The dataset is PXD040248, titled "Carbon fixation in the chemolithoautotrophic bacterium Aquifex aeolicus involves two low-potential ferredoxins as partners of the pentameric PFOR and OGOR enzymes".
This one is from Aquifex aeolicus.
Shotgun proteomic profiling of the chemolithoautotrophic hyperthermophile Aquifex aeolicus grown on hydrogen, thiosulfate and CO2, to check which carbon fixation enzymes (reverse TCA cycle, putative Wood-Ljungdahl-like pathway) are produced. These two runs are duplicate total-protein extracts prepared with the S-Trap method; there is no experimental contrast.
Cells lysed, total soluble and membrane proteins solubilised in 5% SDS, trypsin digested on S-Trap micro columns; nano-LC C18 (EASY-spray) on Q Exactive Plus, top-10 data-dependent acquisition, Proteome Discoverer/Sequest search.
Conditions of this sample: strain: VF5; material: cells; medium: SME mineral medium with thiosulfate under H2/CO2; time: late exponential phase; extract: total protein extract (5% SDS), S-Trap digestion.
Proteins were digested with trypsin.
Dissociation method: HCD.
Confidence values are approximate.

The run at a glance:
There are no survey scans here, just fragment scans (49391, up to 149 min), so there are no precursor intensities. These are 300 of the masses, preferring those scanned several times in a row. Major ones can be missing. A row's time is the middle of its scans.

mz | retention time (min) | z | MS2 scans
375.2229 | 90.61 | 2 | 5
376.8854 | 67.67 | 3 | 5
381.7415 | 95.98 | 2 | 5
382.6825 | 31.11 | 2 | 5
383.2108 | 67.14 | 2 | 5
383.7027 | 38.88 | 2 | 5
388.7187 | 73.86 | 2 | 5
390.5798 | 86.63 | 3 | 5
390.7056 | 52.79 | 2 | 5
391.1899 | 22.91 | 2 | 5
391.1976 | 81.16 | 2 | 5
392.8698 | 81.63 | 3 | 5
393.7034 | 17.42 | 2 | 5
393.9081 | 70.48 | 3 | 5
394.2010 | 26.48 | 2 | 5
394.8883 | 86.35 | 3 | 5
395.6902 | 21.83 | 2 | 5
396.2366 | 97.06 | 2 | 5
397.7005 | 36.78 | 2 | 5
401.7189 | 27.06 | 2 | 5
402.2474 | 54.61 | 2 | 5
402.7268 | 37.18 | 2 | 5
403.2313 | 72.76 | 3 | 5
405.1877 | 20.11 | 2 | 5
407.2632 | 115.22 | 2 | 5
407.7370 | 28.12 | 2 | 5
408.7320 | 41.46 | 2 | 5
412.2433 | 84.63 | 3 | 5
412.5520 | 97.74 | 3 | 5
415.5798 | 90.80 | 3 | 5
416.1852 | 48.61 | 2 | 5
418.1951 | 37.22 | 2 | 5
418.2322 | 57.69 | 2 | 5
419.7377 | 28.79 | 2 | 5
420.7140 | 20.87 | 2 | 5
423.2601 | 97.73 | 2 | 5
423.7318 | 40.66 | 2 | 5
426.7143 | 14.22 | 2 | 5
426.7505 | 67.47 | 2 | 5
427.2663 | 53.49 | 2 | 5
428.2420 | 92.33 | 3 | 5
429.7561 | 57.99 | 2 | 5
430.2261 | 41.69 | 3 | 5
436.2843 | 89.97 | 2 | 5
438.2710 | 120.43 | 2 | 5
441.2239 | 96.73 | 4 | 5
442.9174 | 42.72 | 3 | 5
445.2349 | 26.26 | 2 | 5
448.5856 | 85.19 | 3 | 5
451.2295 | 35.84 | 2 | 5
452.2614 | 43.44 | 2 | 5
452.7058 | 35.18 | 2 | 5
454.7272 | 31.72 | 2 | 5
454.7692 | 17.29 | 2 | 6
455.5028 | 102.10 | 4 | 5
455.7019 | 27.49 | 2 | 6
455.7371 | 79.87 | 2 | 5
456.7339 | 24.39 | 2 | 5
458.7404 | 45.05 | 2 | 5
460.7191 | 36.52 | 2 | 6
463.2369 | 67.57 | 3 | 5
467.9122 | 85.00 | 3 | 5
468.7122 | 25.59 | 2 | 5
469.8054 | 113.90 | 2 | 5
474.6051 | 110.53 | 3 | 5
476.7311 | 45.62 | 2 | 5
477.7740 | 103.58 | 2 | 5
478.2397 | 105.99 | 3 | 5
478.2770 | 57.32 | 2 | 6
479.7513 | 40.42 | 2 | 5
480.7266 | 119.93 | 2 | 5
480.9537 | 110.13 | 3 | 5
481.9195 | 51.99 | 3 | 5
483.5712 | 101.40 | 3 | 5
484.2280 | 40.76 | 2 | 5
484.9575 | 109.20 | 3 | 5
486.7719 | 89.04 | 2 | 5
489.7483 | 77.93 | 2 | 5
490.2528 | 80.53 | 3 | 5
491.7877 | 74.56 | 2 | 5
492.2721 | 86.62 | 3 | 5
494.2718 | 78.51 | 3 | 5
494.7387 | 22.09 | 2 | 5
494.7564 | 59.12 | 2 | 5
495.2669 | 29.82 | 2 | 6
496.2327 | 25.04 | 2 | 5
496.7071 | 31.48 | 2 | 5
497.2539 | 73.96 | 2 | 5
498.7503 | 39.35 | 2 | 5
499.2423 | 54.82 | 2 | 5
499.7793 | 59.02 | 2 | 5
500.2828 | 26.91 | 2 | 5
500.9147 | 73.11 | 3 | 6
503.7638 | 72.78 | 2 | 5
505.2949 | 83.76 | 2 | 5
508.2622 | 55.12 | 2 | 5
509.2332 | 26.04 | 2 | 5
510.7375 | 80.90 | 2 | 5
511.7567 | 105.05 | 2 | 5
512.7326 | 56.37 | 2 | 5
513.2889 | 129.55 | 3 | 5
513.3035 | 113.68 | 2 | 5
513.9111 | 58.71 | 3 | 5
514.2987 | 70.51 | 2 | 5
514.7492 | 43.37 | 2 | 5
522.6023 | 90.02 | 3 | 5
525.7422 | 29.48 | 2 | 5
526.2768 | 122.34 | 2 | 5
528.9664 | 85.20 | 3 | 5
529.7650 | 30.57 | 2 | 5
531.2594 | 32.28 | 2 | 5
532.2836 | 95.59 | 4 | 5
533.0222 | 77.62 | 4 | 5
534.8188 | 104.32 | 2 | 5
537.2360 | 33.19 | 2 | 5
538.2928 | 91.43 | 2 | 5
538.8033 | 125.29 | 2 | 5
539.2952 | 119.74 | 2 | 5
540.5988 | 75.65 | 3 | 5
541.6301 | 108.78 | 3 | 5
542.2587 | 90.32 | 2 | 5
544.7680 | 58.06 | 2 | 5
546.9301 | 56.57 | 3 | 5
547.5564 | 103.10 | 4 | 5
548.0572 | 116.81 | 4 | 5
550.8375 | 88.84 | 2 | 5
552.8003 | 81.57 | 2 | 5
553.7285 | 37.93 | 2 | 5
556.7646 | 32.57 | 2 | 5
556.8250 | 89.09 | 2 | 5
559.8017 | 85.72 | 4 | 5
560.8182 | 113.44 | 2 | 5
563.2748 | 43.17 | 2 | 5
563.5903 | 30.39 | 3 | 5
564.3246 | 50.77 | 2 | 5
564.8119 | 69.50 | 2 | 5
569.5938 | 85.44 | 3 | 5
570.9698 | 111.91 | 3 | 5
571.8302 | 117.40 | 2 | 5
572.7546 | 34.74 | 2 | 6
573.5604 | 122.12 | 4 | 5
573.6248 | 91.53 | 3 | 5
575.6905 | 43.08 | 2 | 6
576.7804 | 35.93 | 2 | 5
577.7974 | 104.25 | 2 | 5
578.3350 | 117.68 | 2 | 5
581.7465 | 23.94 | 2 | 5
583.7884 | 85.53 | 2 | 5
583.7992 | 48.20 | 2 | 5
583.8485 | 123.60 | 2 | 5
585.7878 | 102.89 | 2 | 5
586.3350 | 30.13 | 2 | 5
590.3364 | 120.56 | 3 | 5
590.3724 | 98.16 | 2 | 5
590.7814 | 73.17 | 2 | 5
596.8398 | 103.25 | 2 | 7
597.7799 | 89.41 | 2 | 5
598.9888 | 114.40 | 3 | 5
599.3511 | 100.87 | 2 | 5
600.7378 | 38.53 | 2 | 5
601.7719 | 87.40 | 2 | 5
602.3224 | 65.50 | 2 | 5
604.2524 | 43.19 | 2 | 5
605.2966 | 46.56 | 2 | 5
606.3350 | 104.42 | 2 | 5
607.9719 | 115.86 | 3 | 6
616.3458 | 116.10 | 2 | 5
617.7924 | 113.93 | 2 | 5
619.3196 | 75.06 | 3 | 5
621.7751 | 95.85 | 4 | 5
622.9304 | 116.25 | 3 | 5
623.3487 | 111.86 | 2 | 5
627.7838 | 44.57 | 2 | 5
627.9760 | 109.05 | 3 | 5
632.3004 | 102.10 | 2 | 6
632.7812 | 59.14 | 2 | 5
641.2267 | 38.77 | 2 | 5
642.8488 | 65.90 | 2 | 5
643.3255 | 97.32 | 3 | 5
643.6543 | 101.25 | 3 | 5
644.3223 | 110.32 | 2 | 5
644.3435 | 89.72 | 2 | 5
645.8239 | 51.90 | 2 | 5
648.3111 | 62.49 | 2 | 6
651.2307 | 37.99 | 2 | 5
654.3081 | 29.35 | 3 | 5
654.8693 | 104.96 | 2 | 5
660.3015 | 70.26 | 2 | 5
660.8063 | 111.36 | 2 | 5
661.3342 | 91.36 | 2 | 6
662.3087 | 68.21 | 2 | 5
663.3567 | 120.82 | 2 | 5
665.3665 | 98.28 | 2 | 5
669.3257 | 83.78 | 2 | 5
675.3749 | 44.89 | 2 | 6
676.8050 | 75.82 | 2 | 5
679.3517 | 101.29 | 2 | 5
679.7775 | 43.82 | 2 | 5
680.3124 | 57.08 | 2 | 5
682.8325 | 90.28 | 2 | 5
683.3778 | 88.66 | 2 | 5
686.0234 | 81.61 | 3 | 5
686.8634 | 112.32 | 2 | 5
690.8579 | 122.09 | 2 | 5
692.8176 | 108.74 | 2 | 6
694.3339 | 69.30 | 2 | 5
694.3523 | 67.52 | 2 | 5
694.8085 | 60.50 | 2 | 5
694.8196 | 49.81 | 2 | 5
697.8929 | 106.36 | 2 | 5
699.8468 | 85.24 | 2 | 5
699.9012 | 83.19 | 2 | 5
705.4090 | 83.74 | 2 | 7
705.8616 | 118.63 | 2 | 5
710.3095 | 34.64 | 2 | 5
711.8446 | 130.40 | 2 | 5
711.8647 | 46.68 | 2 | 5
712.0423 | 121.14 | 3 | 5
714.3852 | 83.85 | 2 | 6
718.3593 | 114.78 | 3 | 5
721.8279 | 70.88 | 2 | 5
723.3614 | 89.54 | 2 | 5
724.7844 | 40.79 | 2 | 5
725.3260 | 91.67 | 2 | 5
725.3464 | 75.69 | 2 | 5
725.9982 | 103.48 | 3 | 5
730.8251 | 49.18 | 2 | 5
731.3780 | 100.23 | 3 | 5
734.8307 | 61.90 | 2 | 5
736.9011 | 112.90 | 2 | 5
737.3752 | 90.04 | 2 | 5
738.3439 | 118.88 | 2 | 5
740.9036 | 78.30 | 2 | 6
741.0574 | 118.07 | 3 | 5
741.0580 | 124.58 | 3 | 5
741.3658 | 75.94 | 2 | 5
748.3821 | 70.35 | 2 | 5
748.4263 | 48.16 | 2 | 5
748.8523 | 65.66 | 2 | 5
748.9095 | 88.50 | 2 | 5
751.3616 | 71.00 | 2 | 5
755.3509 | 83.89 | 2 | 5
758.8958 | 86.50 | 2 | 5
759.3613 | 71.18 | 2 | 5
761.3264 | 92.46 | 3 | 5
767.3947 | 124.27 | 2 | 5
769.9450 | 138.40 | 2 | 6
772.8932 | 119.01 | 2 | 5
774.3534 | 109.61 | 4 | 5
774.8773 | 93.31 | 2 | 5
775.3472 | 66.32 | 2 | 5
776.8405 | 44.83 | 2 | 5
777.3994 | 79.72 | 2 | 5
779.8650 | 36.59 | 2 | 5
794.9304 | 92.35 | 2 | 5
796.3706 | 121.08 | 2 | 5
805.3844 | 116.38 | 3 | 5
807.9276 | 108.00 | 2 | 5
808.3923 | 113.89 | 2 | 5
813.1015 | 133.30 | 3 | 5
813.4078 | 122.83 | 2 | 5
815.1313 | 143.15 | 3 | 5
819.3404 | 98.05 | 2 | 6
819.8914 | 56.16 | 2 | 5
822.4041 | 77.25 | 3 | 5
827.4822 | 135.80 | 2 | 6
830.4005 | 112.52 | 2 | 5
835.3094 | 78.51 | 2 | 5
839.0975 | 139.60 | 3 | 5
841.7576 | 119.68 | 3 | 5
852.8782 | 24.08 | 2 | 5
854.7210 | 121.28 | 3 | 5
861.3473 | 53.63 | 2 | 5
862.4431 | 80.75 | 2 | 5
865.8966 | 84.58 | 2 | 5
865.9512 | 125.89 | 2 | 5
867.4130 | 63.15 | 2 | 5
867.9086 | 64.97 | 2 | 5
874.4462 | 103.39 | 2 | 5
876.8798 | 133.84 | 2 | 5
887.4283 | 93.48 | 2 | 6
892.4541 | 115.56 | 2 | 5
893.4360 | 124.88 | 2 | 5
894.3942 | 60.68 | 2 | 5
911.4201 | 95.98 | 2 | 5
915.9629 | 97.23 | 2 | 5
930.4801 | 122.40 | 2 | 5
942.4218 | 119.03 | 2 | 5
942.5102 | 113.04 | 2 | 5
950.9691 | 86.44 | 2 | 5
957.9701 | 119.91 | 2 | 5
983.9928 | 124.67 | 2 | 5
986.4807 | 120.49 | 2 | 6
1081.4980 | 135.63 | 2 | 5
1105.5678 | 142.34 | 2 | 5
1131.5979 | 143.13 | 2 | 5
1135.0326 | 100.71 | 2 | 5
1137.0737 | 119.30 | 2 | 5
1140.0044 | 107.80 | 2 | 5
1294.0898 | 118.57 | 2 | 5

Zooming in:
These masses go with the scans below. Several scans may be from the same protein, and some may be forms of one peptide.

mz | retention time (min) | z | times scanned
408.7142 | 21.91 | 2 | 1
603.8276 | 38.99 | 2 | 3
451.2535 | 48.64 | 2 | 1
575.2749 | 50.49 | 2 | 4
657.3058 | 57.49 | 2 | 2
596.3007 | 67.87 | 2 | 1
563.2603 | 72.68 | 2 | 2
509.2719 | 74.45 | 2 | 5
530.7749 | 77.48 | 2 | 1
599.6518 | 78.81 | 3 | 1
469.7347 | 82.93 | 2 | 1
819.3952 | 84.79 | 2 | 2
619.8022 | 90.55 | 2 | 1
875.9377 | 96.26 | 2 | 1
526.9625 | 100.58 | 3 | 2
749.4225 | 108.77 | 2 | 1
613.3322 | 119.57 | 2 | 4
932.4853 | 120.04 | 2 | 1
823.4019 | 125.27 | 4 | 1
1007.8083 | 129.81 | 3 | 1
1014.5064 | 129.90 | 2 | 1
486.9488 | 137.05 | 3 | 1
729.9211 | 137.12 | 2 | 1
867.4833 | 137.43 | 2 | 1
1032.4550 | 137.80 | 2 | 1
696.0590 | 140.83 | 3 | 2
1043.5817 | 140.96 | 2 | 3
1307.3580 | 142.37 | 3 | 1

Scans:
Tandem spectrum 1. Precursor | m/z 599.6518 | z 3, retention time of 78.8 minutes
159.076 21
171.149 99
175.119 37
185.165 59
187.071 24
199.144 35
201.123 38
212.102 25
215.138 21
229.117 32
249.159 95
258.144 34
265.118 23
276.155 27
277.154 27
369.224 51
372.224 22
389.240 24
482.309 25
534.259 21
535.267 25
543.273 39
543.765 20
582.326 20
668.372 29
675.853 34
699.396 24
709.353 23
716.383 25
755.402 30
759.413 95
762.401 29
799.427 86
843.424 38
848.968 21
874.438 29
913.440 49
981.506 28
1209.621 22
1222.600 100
Fragment annotation: 175.119 y1; 369.224 y3; 482.309 y4; 668.372 y6; 755.402 y7; 981.506 y9; 1222.600 y12; 675.853 y13^2; 277.154 b2; 716.383 y14-H2O^2; 799.427 b8-NH3; 249.159 a2
Candidates, best first: {"YLAVKPGSPESGELPPR": 0.90}
From: Mce/MlaD domain-containing protein (aq_494, O66784)

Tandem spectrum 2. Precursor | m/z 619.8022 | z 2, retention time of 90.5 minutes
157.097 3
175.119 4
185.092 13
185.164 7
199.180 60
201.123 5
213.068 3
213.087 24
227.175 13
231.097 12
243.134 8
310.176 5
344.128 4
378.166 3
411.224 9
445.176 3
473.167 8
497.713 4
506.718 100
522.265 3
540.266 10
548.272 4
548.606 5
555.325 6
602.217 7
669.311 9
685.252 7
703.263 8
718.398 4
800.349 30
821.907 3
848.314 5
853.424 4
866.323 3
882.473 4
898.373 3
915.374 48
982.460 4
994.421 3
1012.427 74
Fragment annotation: 310.176 y2; 411.224 y3; 540.266 y4; 669.311 y5; 800.349 y6; 915.374 y7; 1012.427 y8; 506.718 y8^2; 227.175 b2; 994.421 y8-H2O; 497.713 y8-H2O^2; 199.180 a2; 185.092 internal PD-CO; 213.087 internal PD; 231.097 internal ET; 344.128 internal PDM; 473.167 internal PDME; 602.217 internal PDMEE; 703.263 internal PDMEET
Candidates, best first: {"LLPDMEETYK": 0.99}
From: Thiazole synthase (thiG, O67926)

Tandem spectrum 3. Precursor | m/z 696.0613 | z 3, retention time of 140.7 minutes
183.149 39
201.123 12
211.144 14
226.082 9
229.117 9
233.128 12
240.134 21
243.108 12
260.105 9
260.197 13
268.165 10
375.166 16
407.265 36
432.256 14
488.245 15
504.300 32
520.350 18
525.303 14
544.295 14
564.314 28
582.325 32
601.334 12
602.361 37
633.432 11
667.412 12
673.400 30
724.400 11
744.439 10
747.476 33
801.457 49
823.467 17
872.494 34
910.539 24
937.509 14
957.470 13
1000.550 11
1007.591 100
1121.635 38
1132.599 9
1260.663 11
Fragment annotation: 260.197 y2; 407.265 y3; 520.350 y4; 633.432 y5; 747.476 y6; 910.539 y7; 1007.591 y8; 504.300 y8^2; 1121.635 y9; 240.134 b3; 724.400 b9; 268.165 internal PIG; 375.166 internal NPY; 525.303 internal PIGSGL; 601.334 internal PYNLI
Candidates, best first: {"AAPIGSGLGLQNPYNLIFIK": 0.99}
From: Thiazole synthase (thiG, O67926)

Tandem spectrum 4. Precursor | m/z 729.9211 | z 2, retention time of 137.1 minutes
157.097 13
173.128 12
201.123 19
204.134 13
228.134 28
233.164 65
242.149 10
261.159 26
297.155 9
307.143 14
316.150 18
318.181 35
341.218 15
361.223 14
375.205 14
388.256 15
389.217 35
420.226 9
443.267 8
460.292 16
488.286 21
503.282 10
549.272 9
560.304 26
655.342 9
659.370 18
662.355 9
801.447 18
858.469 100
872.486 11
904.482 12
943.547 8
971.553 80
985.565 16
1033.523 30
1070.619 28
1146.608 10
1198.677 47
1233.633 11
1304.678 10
Fragment annotation: 204.134 y2; 388.256 y4; 503.282 y5; 560.304 y6; 659.370 y7; 801.447 y9; 858.469 y10; 971.553 y11; 1070.619 y12; 1198.677 y14; 261.159 b2; 318.181 b3; 389.217 b4; 488.286 b5; 233.164 a2; 361.223 a4; 460.292 a5; 242.149 internal IGA; 341.218 internal IGAV
Candidates, best first: {"FIGAVLGAAVGDALGK": 0.99}
From: ADP-ribosylglycohydrolase (draG, O66816)
Probably mixed in: GVASIEELLELC(cam)K/2 at m/z 730.89, with 157.097 b2; 228.134 b3; 307.143 y2; 420.226 y3; 549.272 y4; 662.355 y5; 904.482 y7; 1033.523 y8; 1146.608 y9; 1233.633 y10; 1304.678 y11

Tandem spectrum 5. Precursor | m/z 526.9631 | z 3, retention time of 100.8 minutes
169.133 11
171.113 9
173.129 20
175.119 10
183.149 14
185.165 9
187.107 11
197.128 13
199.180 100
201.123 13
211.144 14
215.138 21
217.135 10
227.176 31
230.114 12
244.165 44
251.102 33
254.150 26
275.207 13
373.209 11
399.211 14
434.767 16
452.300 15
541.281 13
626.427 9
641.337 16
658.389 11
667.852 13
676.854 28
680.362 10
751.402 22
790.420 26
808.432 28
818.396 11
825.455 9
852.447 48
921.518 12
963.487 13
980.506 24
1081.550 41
Fragment annotation: 275.207 y2; 680.362 y5; 751.402 y6; 852.447 y7; 980.506 y8; 1081.550 y9; 541.281 y9^2; 641.337 y11^2; 676.854 y12^2; 227.176 b2; 963.487 y8-NH3; 667.852 y12-H2O^2; 199.180 a2; 173.129 internal SL-CO; 197.128 internal LT-H2O; 201.123 internal SL; 215.138 internal LT; 230.114 internal TQ; 373.209 internal ASLT
Candidates, best first: {"LIASLTQTAEEFKK": 0.99}
From: Mce/MlaD domain-containing protein (aq_494, O66784)

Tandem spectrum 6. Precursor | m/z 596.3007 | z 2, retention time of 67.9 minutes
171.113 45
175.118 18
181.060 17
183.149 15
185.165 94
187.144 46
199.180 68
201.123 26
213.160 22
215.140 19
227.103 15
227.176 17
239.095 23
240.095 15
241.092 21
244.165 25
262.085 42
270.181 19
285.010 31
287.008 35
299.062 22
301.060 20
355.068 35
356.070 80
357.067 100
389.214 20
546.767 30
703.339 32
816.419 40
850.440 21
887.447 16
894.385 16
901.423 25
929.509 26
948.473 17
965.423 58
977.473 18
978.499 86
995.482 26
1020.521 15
Fragment annotation: 175.118 y1; 703.339 y6; 816.419 y7; 929.509 y8; 262.085 b2; 887.447 b8
Candidates, best first: {"NM(ox)LLENVGER picked at isotope +1": 0.50}
From: ATP synthase subunit a (atpB, O66566), if the peptide is right

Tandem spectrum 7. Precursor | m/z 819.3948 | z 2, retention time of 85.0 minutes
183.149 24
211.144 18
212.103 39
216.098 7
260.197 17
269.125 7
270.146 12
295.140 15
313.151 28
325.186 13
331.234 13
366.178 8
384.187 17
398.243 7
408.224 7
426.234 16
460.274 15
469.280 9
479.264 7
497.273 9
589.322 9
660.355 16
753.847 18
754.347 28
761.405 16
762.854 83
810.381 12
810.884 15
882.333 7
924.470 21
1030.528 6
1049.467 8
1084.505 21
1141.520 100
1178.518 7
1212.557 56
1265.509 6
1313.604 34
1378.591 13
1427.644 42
Fragment annotation: 260.197 y2; 331.234 y3; 460.274 y4; 589.322 y5; 660.355 y6; 761.405 y7; 924.470 y8; 1084.505 y9; 1141.520 y10; 1212.557 y11; 1313.604 y12; 1427.644 y13; 762.854 y14^2; 211.144 b2; 325.186 b3; 426.234 b4; 497.273 b5; 1049.467 b10; 1178.518 b11; 1378.591 b13; 753.847 y14-H2O^2; 754.347 y14-NH3^2; 408.224 b4-H2O; 479.264 b5-H2O; 183.149 a2; 398.243 a4; 469.280 a5; 810.381 parent-H2O^2; 810.884 parent-NH3^2; 212.103 internal PN; 216.098 internal NT; 295.140 internal PNT-H2O; 313.151 internal PNT; 384.187 internal PNTA
Candidates, best first: {"LPNTAGC(cam)YTAEEAIK": 0.99}
From: Thiazole synthase (thiG, O67926)

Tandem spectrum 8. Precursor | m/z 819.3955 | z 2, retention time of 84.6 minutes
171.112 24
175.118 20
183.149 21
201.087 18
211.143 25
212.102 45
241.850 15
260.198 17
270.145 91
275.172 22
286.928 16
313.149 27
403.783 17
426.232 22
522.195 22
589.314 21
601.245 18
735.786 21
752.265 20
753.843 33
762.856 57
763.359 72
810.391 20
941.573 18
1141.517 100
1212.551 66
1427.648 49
The same precursor as scan 7 and at about the same time. Recurring here: scan 7's b2, b4, y2, y5, y10, y11, y13 and y14^2.
Fragment annotation: 260.198 y2; 589.314 y5; 1141.517 y10; 1212.551 y11; 1427.648 y13; 762.856 y14^2; 211.143 b2; 426.232 b4; 753.843 y14-H2O^2; 183.149 a2; 810.391 parent-H2O^2; 201.087 internal AE; 212.102 internal PN; 313.149 internal PNT; 763.359 y14^2 isotope
Candidates, best first: {"LPNTAGC(cam)YTAEEAIK": 0.90}
From: Thiazole synthase (thiG, O67926)

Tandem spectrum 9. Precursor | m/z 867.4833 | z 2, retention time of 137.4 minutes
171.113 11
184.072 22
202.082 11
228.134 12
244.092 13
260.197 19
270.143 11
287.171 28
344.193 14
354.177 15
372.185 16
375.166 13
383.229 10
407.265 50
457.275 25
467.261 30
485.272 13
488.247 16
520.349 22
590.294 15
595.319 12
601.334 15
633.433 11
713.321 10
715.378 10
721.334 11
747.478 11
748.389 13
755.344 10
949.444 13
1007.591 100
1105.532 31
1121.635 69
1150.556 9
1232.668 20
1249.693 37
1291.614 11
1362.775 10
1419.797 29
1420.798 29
Compared with scan 3, the neutral mass is about 352.21 Da lighter. The peaks in common include scan 3's y2, y3, y4, y5, y6, y8 and y9. Shifted by that mass: that scan's b9 to 372.185 (b5 here).
Fragment annotation: 260.197 y2; 407.265 y3; 520.349 y4; 633.433 y5; 747.478 y6; 1007.591 y8; 1121.635 y9; 1249.693 y10; 1362.775 y11; 1419.797 y12; 202.082 b3; 372.185 b5; 485.272 b6; 1232.668 y10-NH3; 184.072 b3-H2O; 354.177 b5-H2O; 467.261 b6-H2O; 595.319 b7-H2O; 344.193 a5; 457.275 a6; 171.113 internal GL; 228.134 internal NL; 375.166 internal NPY; 488.247 internal PYNL; 601.334 internal PYNLI; 1420.798 y12 isotope
Candidates, best first: {"GSGLGLQNPYNLIFIK": 0.99}
From: Thiazole synthase (thiG, O67926)

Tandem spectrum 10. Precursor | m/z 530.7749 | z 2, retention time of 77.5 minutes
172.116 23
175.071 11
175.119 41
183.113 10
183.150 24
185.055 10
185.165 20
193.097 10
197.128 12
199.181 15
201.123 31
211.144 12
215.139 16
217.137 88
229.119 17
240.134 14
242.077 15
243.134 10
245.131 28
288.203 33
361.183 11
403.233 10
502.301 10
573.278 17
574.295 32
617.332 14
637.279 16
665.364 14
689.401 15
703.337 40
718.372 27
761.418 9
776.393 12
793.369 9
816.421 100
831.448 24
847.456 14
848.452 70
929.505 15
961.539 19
Fragment annotation: 175.119 y1; 361.183 y3; 574.295 y5; 703.337 y6; 816.421 y7; 929.505 y8; 245.131 b2; 217.137 a2
Candidates, best first: {"MLLENVGER": 0.99}
From: ATP synthase subunit a (atpB, O66566)

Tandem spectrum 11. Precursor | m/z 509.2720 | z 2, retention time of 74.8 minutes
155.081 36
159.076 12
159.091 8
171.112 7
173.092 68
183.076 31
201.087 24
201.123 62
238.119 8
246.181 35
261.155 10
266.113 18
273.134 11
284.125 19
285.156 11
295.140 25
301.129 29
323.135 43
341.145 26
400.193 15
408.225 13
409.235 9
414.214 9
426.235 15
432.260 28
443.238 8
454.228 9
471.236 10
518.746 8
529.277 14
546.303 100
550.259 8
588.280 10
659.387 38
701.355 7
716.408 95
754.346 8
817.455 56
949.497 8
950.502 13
Fragment annotation: 246.181 y2; 432.260 y3; 546.303 y4; 659.387 y5; 716.408 y6; 817.455 y7; 409.235 y7^2; 201.087 b2; 529.277 y4-NH3; 183.076 b2-H2O; 284.125 b3-H2O; 341.145 b4-H2O; 454.228 b5-H2O; 754.346 b7-H2O; 173.092 a2; 159.076 internal TG; 171.112 internal GI; 273.134 internal NW-CO; 285.156 internal GIN; 301.129 internal NW; 414.214 internal INW; 471.236 internal GINW; 159.091 immonium W
Candidates, best first: {"EATGINWVK": 0.99}
From: Thiazole synthase (thiG, O67926)

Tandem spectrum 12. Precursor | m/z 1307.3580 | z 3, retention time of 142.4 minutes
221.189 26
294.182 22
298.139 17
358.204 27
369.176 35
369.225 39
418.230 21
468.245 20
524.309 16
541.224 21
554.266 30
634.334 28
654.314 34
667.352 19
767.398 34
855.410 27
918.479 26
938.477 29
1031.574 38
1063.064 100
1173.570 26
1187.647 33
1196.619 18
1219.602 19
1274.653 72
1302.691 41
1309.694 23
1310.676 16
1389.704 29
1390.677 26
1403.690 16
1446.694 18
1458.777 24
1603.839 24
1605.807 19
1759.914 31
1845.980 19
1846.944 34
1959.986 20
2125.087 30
Fragment annotation: 418.230 y4; 918.479 y9; 1031.574 y10; 1302.691 y13; 1458.777 y15; 1063.064 y21^2; 369.176 b4-H2O; 468.245 b5-H2O; 294.182 internal PPV; 524.309 internal PVIVD; 554.266 internal PPVME; 667.352 internal PPVMEL
Candidates, best first: {"EAVSVPVIVDAGIGSATDIPPVMELGVDGVLTNTALAEAK picked at isotope +1": 0.60}
From: Thiazole synthase (thiG, O67926), if the peptide is right

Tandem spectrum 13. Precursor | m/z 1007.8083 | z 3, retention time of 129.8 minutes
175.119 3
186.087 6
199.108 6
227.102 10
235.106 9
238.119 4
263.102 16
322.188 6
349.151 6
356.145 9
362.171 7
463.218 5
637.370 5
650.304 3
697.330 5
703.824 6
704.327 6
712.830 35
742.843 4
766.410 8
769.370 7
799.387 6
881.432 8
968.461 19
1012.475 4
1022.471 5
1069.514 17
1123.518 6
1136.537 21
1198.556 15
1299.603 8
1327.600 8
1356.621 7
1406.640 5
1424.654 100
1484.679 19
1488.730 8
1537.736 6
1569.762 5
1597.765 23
Fragment annotation: 175.119 y1; 322.188 y2; 637.370 y5; 766.410 y6; 1069.514 y9; 1198.556 y10; 1327.600 y11; 1424.654 y12; 712.830 y12^2; 1537.736 y13; 769.370 y13^2; 263.102 b2; 362.171 b3; 463.218 b4; 697.330 b6; 1136.537 b11; 1299.603 b12; 650.304 b12^2; 1356.621 b13; 1484.679 b14; 742.843 b14^2; 1597.765 b15; 799.387 b15^2; 1406.640 y12-H2O; 703.824 y12-H2O^2; 235.106 a2; 1569.762 a15; 186.087 internal GQ; 199.108 internal TP; 227.102 internal PE; 349.151 internal YGQ; 356.145 internal PEE; 704.327 y12-H2O^2 isotope
Candidates, best first: {"DFVTPHPSSPAYGQLPEETSDETTIFR": 0.99}
From: ADP-ribosylglycohydrolase (draG, O66816)

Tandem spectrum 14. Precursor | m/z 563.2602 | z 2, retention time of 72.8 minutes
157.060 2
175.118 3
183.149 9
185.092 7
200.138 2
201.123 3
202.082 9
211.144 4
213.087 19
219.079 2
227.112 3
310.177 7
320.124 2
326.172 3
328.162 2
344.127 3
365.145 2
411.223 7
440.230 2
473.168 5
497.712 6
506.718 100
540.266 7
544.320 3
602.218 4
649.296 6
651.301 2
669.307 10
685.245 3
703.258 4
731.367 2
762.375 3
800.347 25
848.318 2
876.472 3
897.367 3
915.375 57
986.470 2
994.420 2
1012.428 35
Against scan 2, this peptide measures about 113.08 Da lighter. Shared peaks include that scan's y2, y3, y4, y5, y6, y7, y8 and y8^2.
Fragment annotation: 310.177 y2; 411.223 y3; 540.266 y4; 669.307 y5; 800.347 y6; 915.375 y7; 1012.428 y8; 506.718 y8^2; 211.144 b2; 326.172 b3; 651.301 y5-H2O; 897.367 y7-H2O; 994.420 y8-H2O; 497.712 y8-H2O^2; 183.149 a2; 185.092 internal PD-CO; 213.087 internal PD; 344.127 internal PDM; 473.168 internal PDME; 703.258 internal PDMEET
Candidates, best first: {"LPDMEETYK": 0.99}
From: Thiazole synthase (thiG, O67926)

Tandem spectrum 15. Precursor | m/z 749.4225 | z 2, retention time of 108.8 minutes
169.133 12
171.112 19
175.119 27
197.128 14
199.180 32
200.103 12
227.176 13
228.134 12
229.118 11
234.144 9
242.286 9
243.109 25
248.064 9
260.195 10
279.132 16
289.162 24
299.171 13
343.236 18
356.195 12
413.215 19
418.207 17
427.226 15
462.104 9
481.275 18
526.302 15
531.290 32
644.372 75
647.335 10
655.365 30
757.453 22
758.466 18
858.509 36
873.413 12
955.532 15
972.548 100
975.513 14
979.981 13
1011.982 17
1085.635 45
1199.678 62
Fragment annotation: 175.119 y1; 289.162 y2; 418.207 y3; 531.290 y4; 644.372 y5; 757.453 y6; 858.509 y7; 972.548 y8; 1085.635 y9; 1199.678 y10; 171.112 b2; 299.171 b3; 413.215 b4; 526.302 b5; 955.532 y8-NH3; 655.365 y11-H2O^2; 199.180 internal IL-CO; 200.103 internal AQ; 227.176 internal IL; 228.134 internal NL; 243.109 internal QN; 356.195 internal QNL
Candidates, best first: {"VAQNLNTILLENR": 0.99}
From: Mce/MlaD domain-containing protein (aq_494, O66784)

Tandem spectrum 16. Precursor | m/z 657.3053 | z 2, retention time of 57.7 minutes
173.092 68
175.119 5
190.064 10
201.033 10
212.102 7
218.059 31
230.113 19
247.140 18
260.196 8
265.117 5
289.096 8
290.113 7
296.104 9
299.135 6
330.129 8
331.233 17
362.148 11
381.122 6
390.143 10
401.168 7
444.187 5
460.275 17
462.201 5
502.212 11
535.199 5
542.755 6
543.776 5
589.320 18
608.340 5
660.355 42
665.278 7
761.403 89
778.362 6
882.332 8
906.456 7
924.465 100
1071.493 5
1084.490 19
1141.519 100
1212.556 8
Relative to scan 7, the neutral mass is about 324.18 Da lighter. The peaks in common include scan 7's y4, y5, y6, y7, y8, y9, y10 and y11. Shifted by that mass: scan 7's b5 to 173.092 (b2 here).
Fragment annotation: 260.196 y2; 331.233 y3; 460.275 y4; 589.320 y5; 660.355 y6; 761.403 y7; 924.465 y8; 1084.490 y9; 542.755 y9^2; 1141.519 y10; 1212.556 y11; 173.092 b2; 230.113 b3; 390.143 b4; 906.456 y8-H2O; 212.102 b3-H2O; 535.199 b5-H2O; 362.148 a4; 190.064 internal GC(cam)-CO; 218.059 internal GC(cam); 265.117 internal YT; 289.096 internal AGC(cam); 330.129 internal AEE; 381.122 internal GC(cam)Y; 401.168 internal AEEA
Candidates, best first: {"TAGC(cam)YTAEEAIK": 0.99}
From: Thiazole synthase (thiG, O67926)

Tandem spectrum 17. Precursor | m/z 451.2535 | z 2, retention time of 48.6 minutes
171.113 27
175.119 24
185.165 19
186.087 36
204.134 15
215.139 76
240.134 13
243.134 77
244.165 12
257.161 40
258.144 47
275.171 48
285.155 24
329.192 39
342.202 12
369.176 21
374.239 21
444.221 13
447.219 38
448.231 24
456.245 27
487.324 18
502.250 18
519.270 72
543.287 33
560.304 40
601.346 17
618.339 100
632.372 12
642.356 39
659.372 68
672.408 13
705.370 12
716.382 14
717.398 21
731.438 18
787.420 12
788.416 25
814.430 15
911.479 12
Fragment annotation: 275.171 y2; 447.219 y4; 560.304 y5; 659.372 y6; 788.416 y7; 243.134 b2; 342.202 b3; 257.161 y2-H2O; 258.144 y2-NH3; 215.139 a2; 171.113 internal IG
Candidates, best first: {"LEVIGDQK": 0.99}
From: Thiazole synthase (thiG, O67926)

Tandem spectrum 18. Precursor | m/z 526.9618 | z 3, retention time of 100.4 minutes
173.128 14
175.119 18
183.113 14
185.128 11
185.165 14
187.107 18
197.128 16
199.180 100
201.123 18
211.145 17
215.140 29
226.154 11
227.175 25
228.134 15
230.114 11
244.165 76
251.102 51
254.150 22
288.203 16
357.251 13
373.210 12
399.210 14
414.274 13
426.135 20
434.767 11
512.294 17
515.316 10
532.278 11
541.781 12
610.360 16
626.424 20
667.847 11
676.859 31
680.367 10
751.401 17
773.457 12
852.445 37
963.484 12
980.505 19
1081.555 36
Same precursor as scan 5 and at about the same time. Recurring here: that scan's b2, y5, y6, y7, y8, y9 and y12^2.
Fragment annotation: 680.367 y5; 751.401 y6; 852.445 y7; 980.505 y8; 1081.555 y9; 676.859 y12^2; 227.175 b2; 963.484 y8-NH3; 532.278 y9-H2O^2; 667.847 y12-H2O^2; 199.180 a2; 373.210 internal ASLT
Candidates, best first: {"LIASLTQTAEEFKK": 0.90}
From: Mce/MlaD domain-containing protein (aq_494, O66784)

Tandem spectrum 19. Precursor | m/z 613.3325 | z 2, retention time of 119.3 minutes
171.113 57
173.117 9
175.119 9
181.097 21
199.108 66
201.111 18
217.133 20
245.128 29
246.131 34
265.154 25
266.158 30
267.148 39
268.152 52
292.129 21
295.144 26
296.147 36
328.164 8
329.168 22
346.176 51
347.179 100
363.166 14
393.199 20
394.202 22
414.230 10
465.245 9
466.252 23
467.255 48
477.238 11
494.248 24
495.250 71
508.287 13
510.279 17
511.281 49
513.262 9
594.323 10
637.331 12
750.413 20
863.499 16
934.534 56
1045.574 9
Fragment annotation: 175.119 y1; 508.287 y4; 637.331 y5; 750.413 y6; 863.499 y7; 934.534 y8; 292.129 b2; 363.166 b3; 1045.574 y9-NH3
Candidates, best first: {"YQALLEGYLR": 0.90}
From: ATP synthase subunit a (atpB, O66566)

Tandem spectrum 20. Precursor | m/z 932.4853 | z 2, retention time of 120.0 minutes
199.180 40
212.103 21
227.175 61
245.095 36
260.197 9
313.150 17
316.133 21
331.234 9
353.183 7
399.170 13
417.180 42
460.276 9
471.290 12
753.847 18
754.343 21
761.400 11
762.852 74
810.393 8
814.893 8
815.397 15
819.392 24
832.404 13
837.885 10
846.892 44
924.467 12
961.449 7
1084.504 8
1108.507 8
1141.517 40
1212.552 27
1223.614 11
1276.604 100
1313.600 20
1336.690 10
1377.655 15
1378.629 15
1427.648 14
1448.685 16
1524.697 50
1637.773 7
Against scan 8, the neutral mass is about 226.18 Da heavier. The peaks in common include that scan's y2, y10, y11, y13 and y14^2.
Fragment annotation: 260.197 y2; 331.234 y3; 460.276 y4; 761.400 y7; 924.467 y8; 1084.504 y9; 1141.517 y10; 1212.552 y11; 1313.600 y12; 1427.648 y13; 1524.697 y14; 762.852 y14^2; 1637.773 y15; 819.392 y15^2; 227.175 b2; 753.847 y14-H2O^2; 754.343 y14-NH3^2; 810.393 y15-H2O^2; 199.180 a2; 212.103 internal PN; 313.150 internal PNT
Candidates, best first: {"LILPNTAGC(cam)YTAEEAIK": 0.90}
From: Thiazole synthase (thiG, O67926)

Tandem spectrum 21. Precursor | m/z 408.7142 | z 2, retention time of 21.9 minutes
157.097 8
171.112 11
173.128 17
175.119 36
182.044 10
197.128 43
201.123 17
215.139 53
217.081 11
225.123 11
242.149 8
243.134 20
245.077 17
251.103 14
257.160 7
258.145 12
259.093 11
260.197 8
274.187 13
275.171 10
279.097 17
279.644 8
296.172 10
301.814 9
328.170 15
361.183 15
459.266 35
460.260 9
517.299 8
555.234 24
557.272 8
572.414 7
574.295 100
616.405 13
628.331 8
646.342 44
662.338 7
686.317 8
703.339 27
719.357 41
Relative to scan 10, this peptide measures about 244.12 Da lighter. Recurring here: scan 10's y1, y3, y5 and y6.
Fragment annotation: 175.119 y1; 361.183 y3; 574.295 y5; 703.339 y6; 243.134 b2; 557.272 y5-NH3; 686.317 y6-NH3; 225.123 b2-H2O; 215.139 a2
Candidates, best first: {"LENVGER": 0.98}
From: ATP synthase subunit a (atpB, O66566)

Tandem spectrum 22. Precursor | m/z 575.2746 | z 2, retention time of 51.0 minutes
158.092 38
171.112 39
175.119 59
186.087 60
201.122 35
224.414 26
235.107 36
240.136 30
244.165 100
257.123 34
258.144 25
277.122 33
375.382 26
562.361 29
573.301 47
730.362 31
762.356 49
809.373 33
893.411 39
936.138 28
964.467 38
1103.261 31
Fragment annotation: none made
Candidates, best first: no peptide assigned

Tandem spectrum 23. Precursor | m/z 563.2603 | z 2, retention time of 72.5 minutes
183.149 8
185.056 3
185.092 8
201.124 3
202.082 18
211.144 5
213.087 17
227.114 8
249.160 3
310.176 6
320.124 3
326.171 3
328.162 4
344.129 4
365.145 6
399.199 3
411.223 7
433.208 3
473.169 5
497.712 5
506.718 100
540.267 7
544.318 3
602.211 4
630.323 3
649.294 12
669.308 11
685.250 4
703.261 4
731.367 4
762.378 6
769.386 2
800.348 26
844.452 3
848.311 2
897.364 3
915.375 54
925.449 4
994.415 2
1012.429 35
Same precursor as scan 14 and at about the same time. The peaks in common include scan 14's y2, y3, y4, y5, y6, y7, y8 and y8^2.
Fragment annotation: 310.176 y2; 411.223 y3; 540.267 y4; 669.308 y5; 800.348 y6; 915.375 y7; 1012.429 y8; 506.718 y8^2; 211.144 b2; 326.171 b3; 897.364 y7-H2O; 994.415 y8-H2O; 497.712 y8-H2O^2; 183.149 a2; 185.092 internal PD-CO; 213.087 internal PD; 344.129 internal PDM; 473.169 internal PDME; 602.211 internal PDMEE; 703.261 internal PDMEET
Candidates, best first: {"LPDMEETYK": 0.99}
From: Thiazole synthase (thiG, O67926)

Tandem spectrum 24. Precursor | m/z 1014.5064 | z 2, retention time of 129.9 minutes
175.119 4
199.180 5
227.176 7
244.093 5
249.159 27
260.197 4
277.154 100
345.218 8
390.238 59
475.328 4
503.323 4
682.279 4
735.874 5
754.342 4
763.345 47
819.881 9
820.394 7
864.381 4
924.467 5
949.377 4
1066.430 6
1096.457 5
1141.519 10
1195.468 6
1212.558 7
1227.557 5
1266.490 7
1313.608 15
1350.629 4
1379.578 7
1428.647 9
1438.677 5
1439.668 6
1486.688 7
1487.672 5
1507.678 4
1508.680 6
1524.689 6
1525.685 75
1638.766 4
Against scan 20, the neutral mass is about 164.04 Da heavier. The peaks in common include scan 20's y2, y8, y10, y11 and y12.
Fragment annotation: 260.197 y2; 924.467 y8; 1141.519 y10; 1212.558 y11; 1313.608 y12; 1525.685 y14; 763.345 y14^2; 1638.766 y15; 819.881 y15^2; 277.154 b2; 390.238 b3; 503.323 b4; 1507.678 y14-H2O; 754.342 y14-H2O^2; 1350.629 b12-H2O; 249.159 a2; 475.328 a4; 199.180 internal LI-CO; 227.176 internal LI; 1508.680 y14-H2O isotope
Candidates, best first: {"YLILPN(deam)TAGC(cam)YTAEEAIK": 0.99}
From: Thiazole synthase (thiG, O67926)

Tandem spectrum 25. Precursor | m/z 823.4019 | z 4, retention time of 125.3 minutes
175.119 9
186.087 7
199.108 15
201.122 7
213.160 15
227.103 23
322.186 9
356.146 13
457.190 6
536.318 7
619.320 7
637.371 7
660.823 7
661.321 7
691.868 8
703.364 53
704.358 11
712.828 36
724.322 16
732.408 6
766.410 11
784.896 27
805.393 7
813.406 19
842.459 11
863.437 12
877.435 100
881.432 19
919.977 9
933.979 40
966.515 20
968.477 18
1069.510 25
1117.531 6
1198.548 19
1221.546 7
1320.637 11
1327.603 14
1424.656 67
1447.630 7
Compared with scan 13, the neutral mass is about 269.18 Da heavier. Recurring here: scan 13's y2, y5, y6, y9, y10, y11, y12 and y12^2. Moved by the same mass, divided by the ion's charge: that scan's b4 to 732.408 (b6 here), b6 to 966.515 (b8 here), b12^2 to 784.896 (b14^2 here), b14^2 to 877.435 (b16^2 here), b15^2 to 933.979 (b17^2 here).
Fragment annotation: 175.119 y1; 322.186 y2; 536.318 y4; 637.371 y5; 766.410 y6; 881.432 y7; 968.477 y8; 1069.510 y9; 1198.548 y10; 1327.603 y11; 1424.656 y12; 712.828 y12^2; 732.408 b6; 966.515 b8; 619.320 b11^2; 703.364 b13^2; 784.896 b14^2; 813.406 b15^2; 877.435 b16^2; 933.979 b17^2; 863.437 y7-H2O; 186.087 internal GQ; 199.108 internal TP; 201.122 internal VT; 227.103 internal PE; 356.146 internal PEE; 457.190 internal PEET
Candidates, best first: {"IRDFVTPHPSSPAYGQLPEETSDETTIFR": 0.99}
From: ADP-ribosylglycohydrolase (draG, O66816)

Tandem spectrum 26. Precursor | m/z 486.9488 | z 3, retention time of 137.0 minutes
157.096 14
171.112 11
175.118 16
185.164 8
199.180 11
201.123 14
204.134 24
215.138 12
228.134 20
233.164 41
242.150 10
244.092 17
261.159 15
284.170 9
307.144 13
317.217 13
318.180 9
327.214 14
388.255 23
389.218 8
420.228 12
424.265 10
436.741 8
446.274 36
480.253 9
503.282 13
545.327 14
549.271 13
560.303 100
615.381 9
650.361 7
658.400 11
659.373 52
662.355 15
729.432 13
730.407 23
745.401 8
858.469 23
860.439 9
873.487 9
Same neutral mass as scan 4, at another charge and at about the same time. Shared peaks include scan 4's b3, b4, y2, y4, y5, y6, y7 and y10.
Fragment annotation: 204.134 y2; 317.217 y3; 388.255 y4; 503.282 y5; 560.303 y6; 659.373 y7; 730.407 y8; 858.469 y10; 261.159 b2; 318.180 b3; 389.218 b4; 658.400 b7; 729.432 b8; 233.164 a2; 171.112 internal IG; 242.150 internal IGA; 244.092 internal GDA
Candidates, best first: {"FIGAVLGAAVGDALGK": 0.99}
From: ADP-ribosylglycohydrolase (draG, O66816)
Probably mixed in: GVASIEELLELC(cam)K/3 at m/z 487.59, with 157.096 b2; 228.134 b3; 307.144 y2; 420.228 y3; 549.271 y4; 662.355 y5

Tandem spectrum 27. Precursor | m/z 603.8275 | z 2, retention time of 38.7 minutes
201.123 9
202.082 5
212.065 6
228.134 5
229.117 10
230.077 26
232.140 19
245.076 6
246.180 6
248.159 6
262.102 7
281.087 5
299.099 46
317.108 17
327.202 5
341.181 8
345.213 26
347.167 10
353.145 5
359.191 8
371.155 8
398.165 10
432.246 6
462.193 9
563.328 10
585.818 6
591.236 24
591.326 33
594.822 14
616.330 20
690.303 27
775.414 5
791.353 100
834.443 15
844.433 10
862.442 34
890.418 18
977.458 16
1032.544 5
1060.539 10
Fragment annotation: 248.159 y2; 345.213 y3; 432.246 y4; 616.330 y6; 591.326 b5; 775.414 b7; 862.442 b8; 1060.539 b10; 327.202 y3-H2O; 1032.544 y10-H2O; 844.433 b8-H2O; 563.328 a5; 834.443 a8; 594.822 parent-H2O^2
Candidates, best first: {"RTYAVPSSPTK": 0.99}
From: Thiazole synthase (thiG, O67926)
Probably mixed in: DNSVTVEDDGR/2 at m/z 603.77, with 230.077 b2; 232.140 y2; 317.108 b3; 347.167 y3; 462.193 y4; 591.236 y5; 690.303 y6; 791.353 y7; 890.418 y8; 977.458 y9

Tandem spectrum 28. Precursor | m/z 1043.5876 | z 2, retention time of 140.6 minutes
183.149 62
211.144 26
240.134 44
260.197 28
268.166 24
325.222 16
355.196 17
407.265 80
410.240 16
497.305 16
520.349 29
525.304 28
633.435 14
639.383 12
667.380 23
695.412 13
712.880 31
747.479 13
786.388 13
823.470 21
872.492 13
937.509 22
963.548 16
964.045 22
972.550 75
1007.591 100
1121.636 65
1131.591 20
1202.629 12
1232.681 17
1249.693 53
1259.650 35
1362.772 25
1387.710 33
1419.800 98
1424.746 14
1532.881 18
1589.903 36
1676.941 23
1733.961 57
Same neutral mass as scan 3, at another charge and at about the same time. Shared peaks include scan 3's b3, y2, y3, y4, y5, y6, y8 and y9.
Fragment annotation: 260.197 y2; 407.265 y3; 520.349 y4; 633.435 y5; 747.479 y6; 1007.591 y8; 1121.636 y9; 1249.693 y10; 1362.772 y11; 1419.800 y12; 1532.881 y13; 1589.903 y14; 1676.941 y15; 1733.961 y16; 972.550 y18^2; 240.134 b3; 410.240 b5; 667.380 b8; 963.548 y18-H2O^2; 964.045 y18-NH3^2; 639.383 a8; 183.149 internal PI-CO; 211.144 internal PI; 268.166 internal PIG; 355.196 internal PIGS; 525.304 internal PIGSGL
Candidates, best first: {"AAPIGSGLGLQNPYNLIFIK": 0.99}
From: Thiazole synthase (thiG, O67926)

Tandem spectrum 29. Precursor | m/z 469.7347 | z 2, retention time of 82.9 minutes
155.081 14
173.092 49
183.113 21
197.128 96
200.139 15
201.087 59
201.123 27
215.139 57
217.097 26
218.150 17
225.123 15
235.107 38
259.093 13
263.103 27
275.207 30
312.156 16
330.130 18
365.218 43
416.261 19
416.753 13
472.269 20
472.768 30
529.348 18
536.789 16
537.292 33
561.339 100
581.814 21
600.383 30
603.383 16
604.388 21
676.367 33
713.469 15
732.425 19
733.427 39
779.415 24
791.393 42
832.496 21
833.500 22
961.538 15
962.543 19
Fragment annotation: 218.150 y2; 365.218 y3; 561.339 y5; 676.367 y6; 791.393 y7; 263.103 b2; 200.139 y2-H2O; 201.123 y2-NH3; 235.107 a2; 312.156 internal DPV
Candidates, best first: {"FDDPVFAK": 0.99}
From: Thiazole synthase (thiG, O67926)

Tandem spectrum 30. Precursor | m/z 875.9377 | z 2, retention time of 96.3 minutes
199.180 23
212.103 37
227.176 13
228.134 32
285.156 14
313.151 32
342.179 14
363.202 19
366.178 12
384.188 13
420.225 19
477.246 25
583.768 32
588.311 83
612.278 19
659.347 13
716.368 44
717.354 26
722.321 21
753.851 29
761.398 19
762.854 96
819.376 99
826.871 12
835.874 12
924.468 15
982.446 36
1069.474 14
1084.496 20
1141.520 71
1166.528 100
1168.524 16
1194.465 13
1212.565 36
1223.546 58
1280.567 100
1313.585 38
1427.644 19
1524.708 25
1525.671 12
Against scan 8, this peptide measures about 113.08 Da heavier. Recurring here: that scan's y10, y11, y13 and y14^2.
Fragment annotation: 761.398 y7; 924.468 y8; 1084.496 y9; 1141.520 y10; 1212.565 y11; 1313.585 y12; 1427.644 y13; 1524.708 y14; 762.854 y14^2; 227.176 b2; 753.851 y14-H2O^2; 199.180 a2; 313.151 internal PNT; 384.188 internal PNTA
Candidates, best first: {"ILPNTAGC(cam)YTAEEAIK": 0.99}
From: Thiazole synthase (thiG, O67926)

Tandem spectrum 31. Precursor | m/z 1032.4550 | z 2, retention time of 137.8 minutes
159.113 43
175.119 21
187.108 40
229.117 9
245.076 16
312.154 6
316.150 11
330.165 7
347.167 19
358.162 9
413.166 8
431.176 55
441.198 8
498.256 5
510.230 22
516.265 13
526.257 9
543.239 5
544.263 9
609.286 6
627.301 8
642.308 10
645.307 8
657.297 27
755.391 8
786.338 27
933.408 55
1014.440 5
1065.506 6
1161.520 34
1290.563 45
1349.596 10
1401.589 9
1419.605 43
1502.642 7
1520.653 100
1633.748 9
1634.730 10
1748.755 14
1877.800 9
Fragment annotation: 175.119 y1; 347.167 y3; 510.230 y4; 657.297 y5; 786.338 y6; 933.408 y7; 1161.520 y9; 1290.563 y10; 1419.605 y11; 1520.653 y12; 1633.748 y13; 1748.755 y14; 1877.800 y15; 187.108 b2; 316.150 b3; 431.176 b4; 544.263 b5; 645.307 b6; 1401.589 y11-H2O; 1502.642 y12-H2O; 413.166 b4-H2O; 627.301 b6-H2O; 159.113 a2; 516.265 a5; 229.117 internal VE; 245.076 internal ED; 312.154 internal DIT-H2O; 330.165 internal DIT; 358.162 internal EDI
Candidates, best first: {"SVEDITEEEVFEFYGDR": 0.99}
From: ADP-ribosylglycohydrolase (draG, O66816)

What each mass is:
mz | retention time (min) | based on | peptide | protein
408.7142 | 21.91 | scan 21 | LENVGER | atpB
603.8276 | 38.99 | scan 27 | RTYAVPSSPTK | thiG
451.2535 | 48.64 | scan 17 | LEVIGDQK | thiG
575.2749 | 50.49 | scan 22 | unknown | -
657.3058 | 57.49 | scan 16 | TAGC(cam)YTAEEAIK | thiG
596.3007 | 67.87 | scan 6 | NM(ox)LLENVGER picked at isotope +1 (only a guess) | atpB, if the peptide is right
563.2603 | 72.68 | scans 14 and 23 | LPDMEETYK | thiG
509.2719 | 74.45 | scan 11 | EATGINWVK | thiG
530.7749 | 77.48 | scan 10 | MLLENVGER | atpB
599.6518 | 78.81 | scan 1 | YLAVKPGSPESGELPPR | Mce/MlaD domain-containing protein (O66784)
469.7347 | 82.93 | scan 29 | FDDPVFAK | thiG
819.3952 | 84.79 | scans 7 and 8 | LPNTAGC(cam)YTAEEAIK | thiG
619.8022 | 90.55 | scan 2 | LLPDMEETYK | thiG
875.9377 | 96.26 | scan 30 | ILPNTAGC(cam)YTAEEAIK | thiG
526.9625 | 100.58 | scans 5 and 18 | LIASLTQTAEEFKK | Mce/MlaD domain-containing protein (O66784)
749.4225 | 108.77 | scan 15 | VAQNLNTILLENR | Mce/MlaD domain-containing protein (O66784)
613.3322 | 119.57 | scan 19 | YQALLEGYLR | atpB
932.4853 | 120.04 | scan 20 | LILPNTAGC(cam)YTAEEAIK | thiG
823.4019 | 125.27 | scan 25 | IRDFVTPHPSSPAYGQLPEETSDETTIFR | draG
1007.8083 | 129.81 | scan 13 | DFVTPHPSSPAYGQLPEETSDETTIFR | draG
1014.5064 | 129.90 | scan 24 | YLILPN(deam)TAGC(cam)YTAEEAIK | thiG
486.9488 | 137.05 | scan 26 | FIGAVLGAAVGDALGK | draG
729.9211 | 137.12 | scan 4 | FIGAVLGAAVGDALGK | draG
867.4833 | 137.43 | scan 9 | GSGLGLQNPYNLIFIK | thiG
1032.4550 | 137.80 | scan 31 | SVEDITEEEVFEFYGDR | draG
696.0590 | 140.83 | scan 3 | AAPIGSGLGLQNPYNLIFIK | thiG
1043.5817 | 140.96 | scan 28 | AAPIGSGLGLQNPYNLIFIK | thiG
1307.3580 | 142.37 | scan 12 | EAVSVPVIVDAGIGSATDIPPVMELGVDGVLTNTALAEAK picked at isotope +1 (uncertain) | thiG, if the peptide is right

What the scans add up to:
- Scans 1, 5, 15 and 18: 3 peptides of Mce/MlaD domain-containing protein (aq_494, O66784). These scans cover residues 142-158 and 173-199 of its 253 residues.
- Scans 2, 3, 7, 8, 9, 11, 14, 16, 17, 20, 23, 24, 27, 28, 29 and 30: 13 peptides of Thiazole synthase (thiG, O67926). These scans cover residues 75-92, 99-115, 117-126, 143-150, 164-183 and 251-261 of its 267 residues. Scan 12 may belong here too.
- Scans 4, 13, 25, 26 and 31: 4 peptides of ADP-ribosylglycohydrolase (draG, O66816). These scans cover residues 9-70 of its 330 residues.
- Scans 10, 19 and 21: 3 peptides of ATP synthase subunit a (atpB, O66566). These scans cover residues 33-42 and 47-55 of its 216 residues. Scan 6 may belong here too.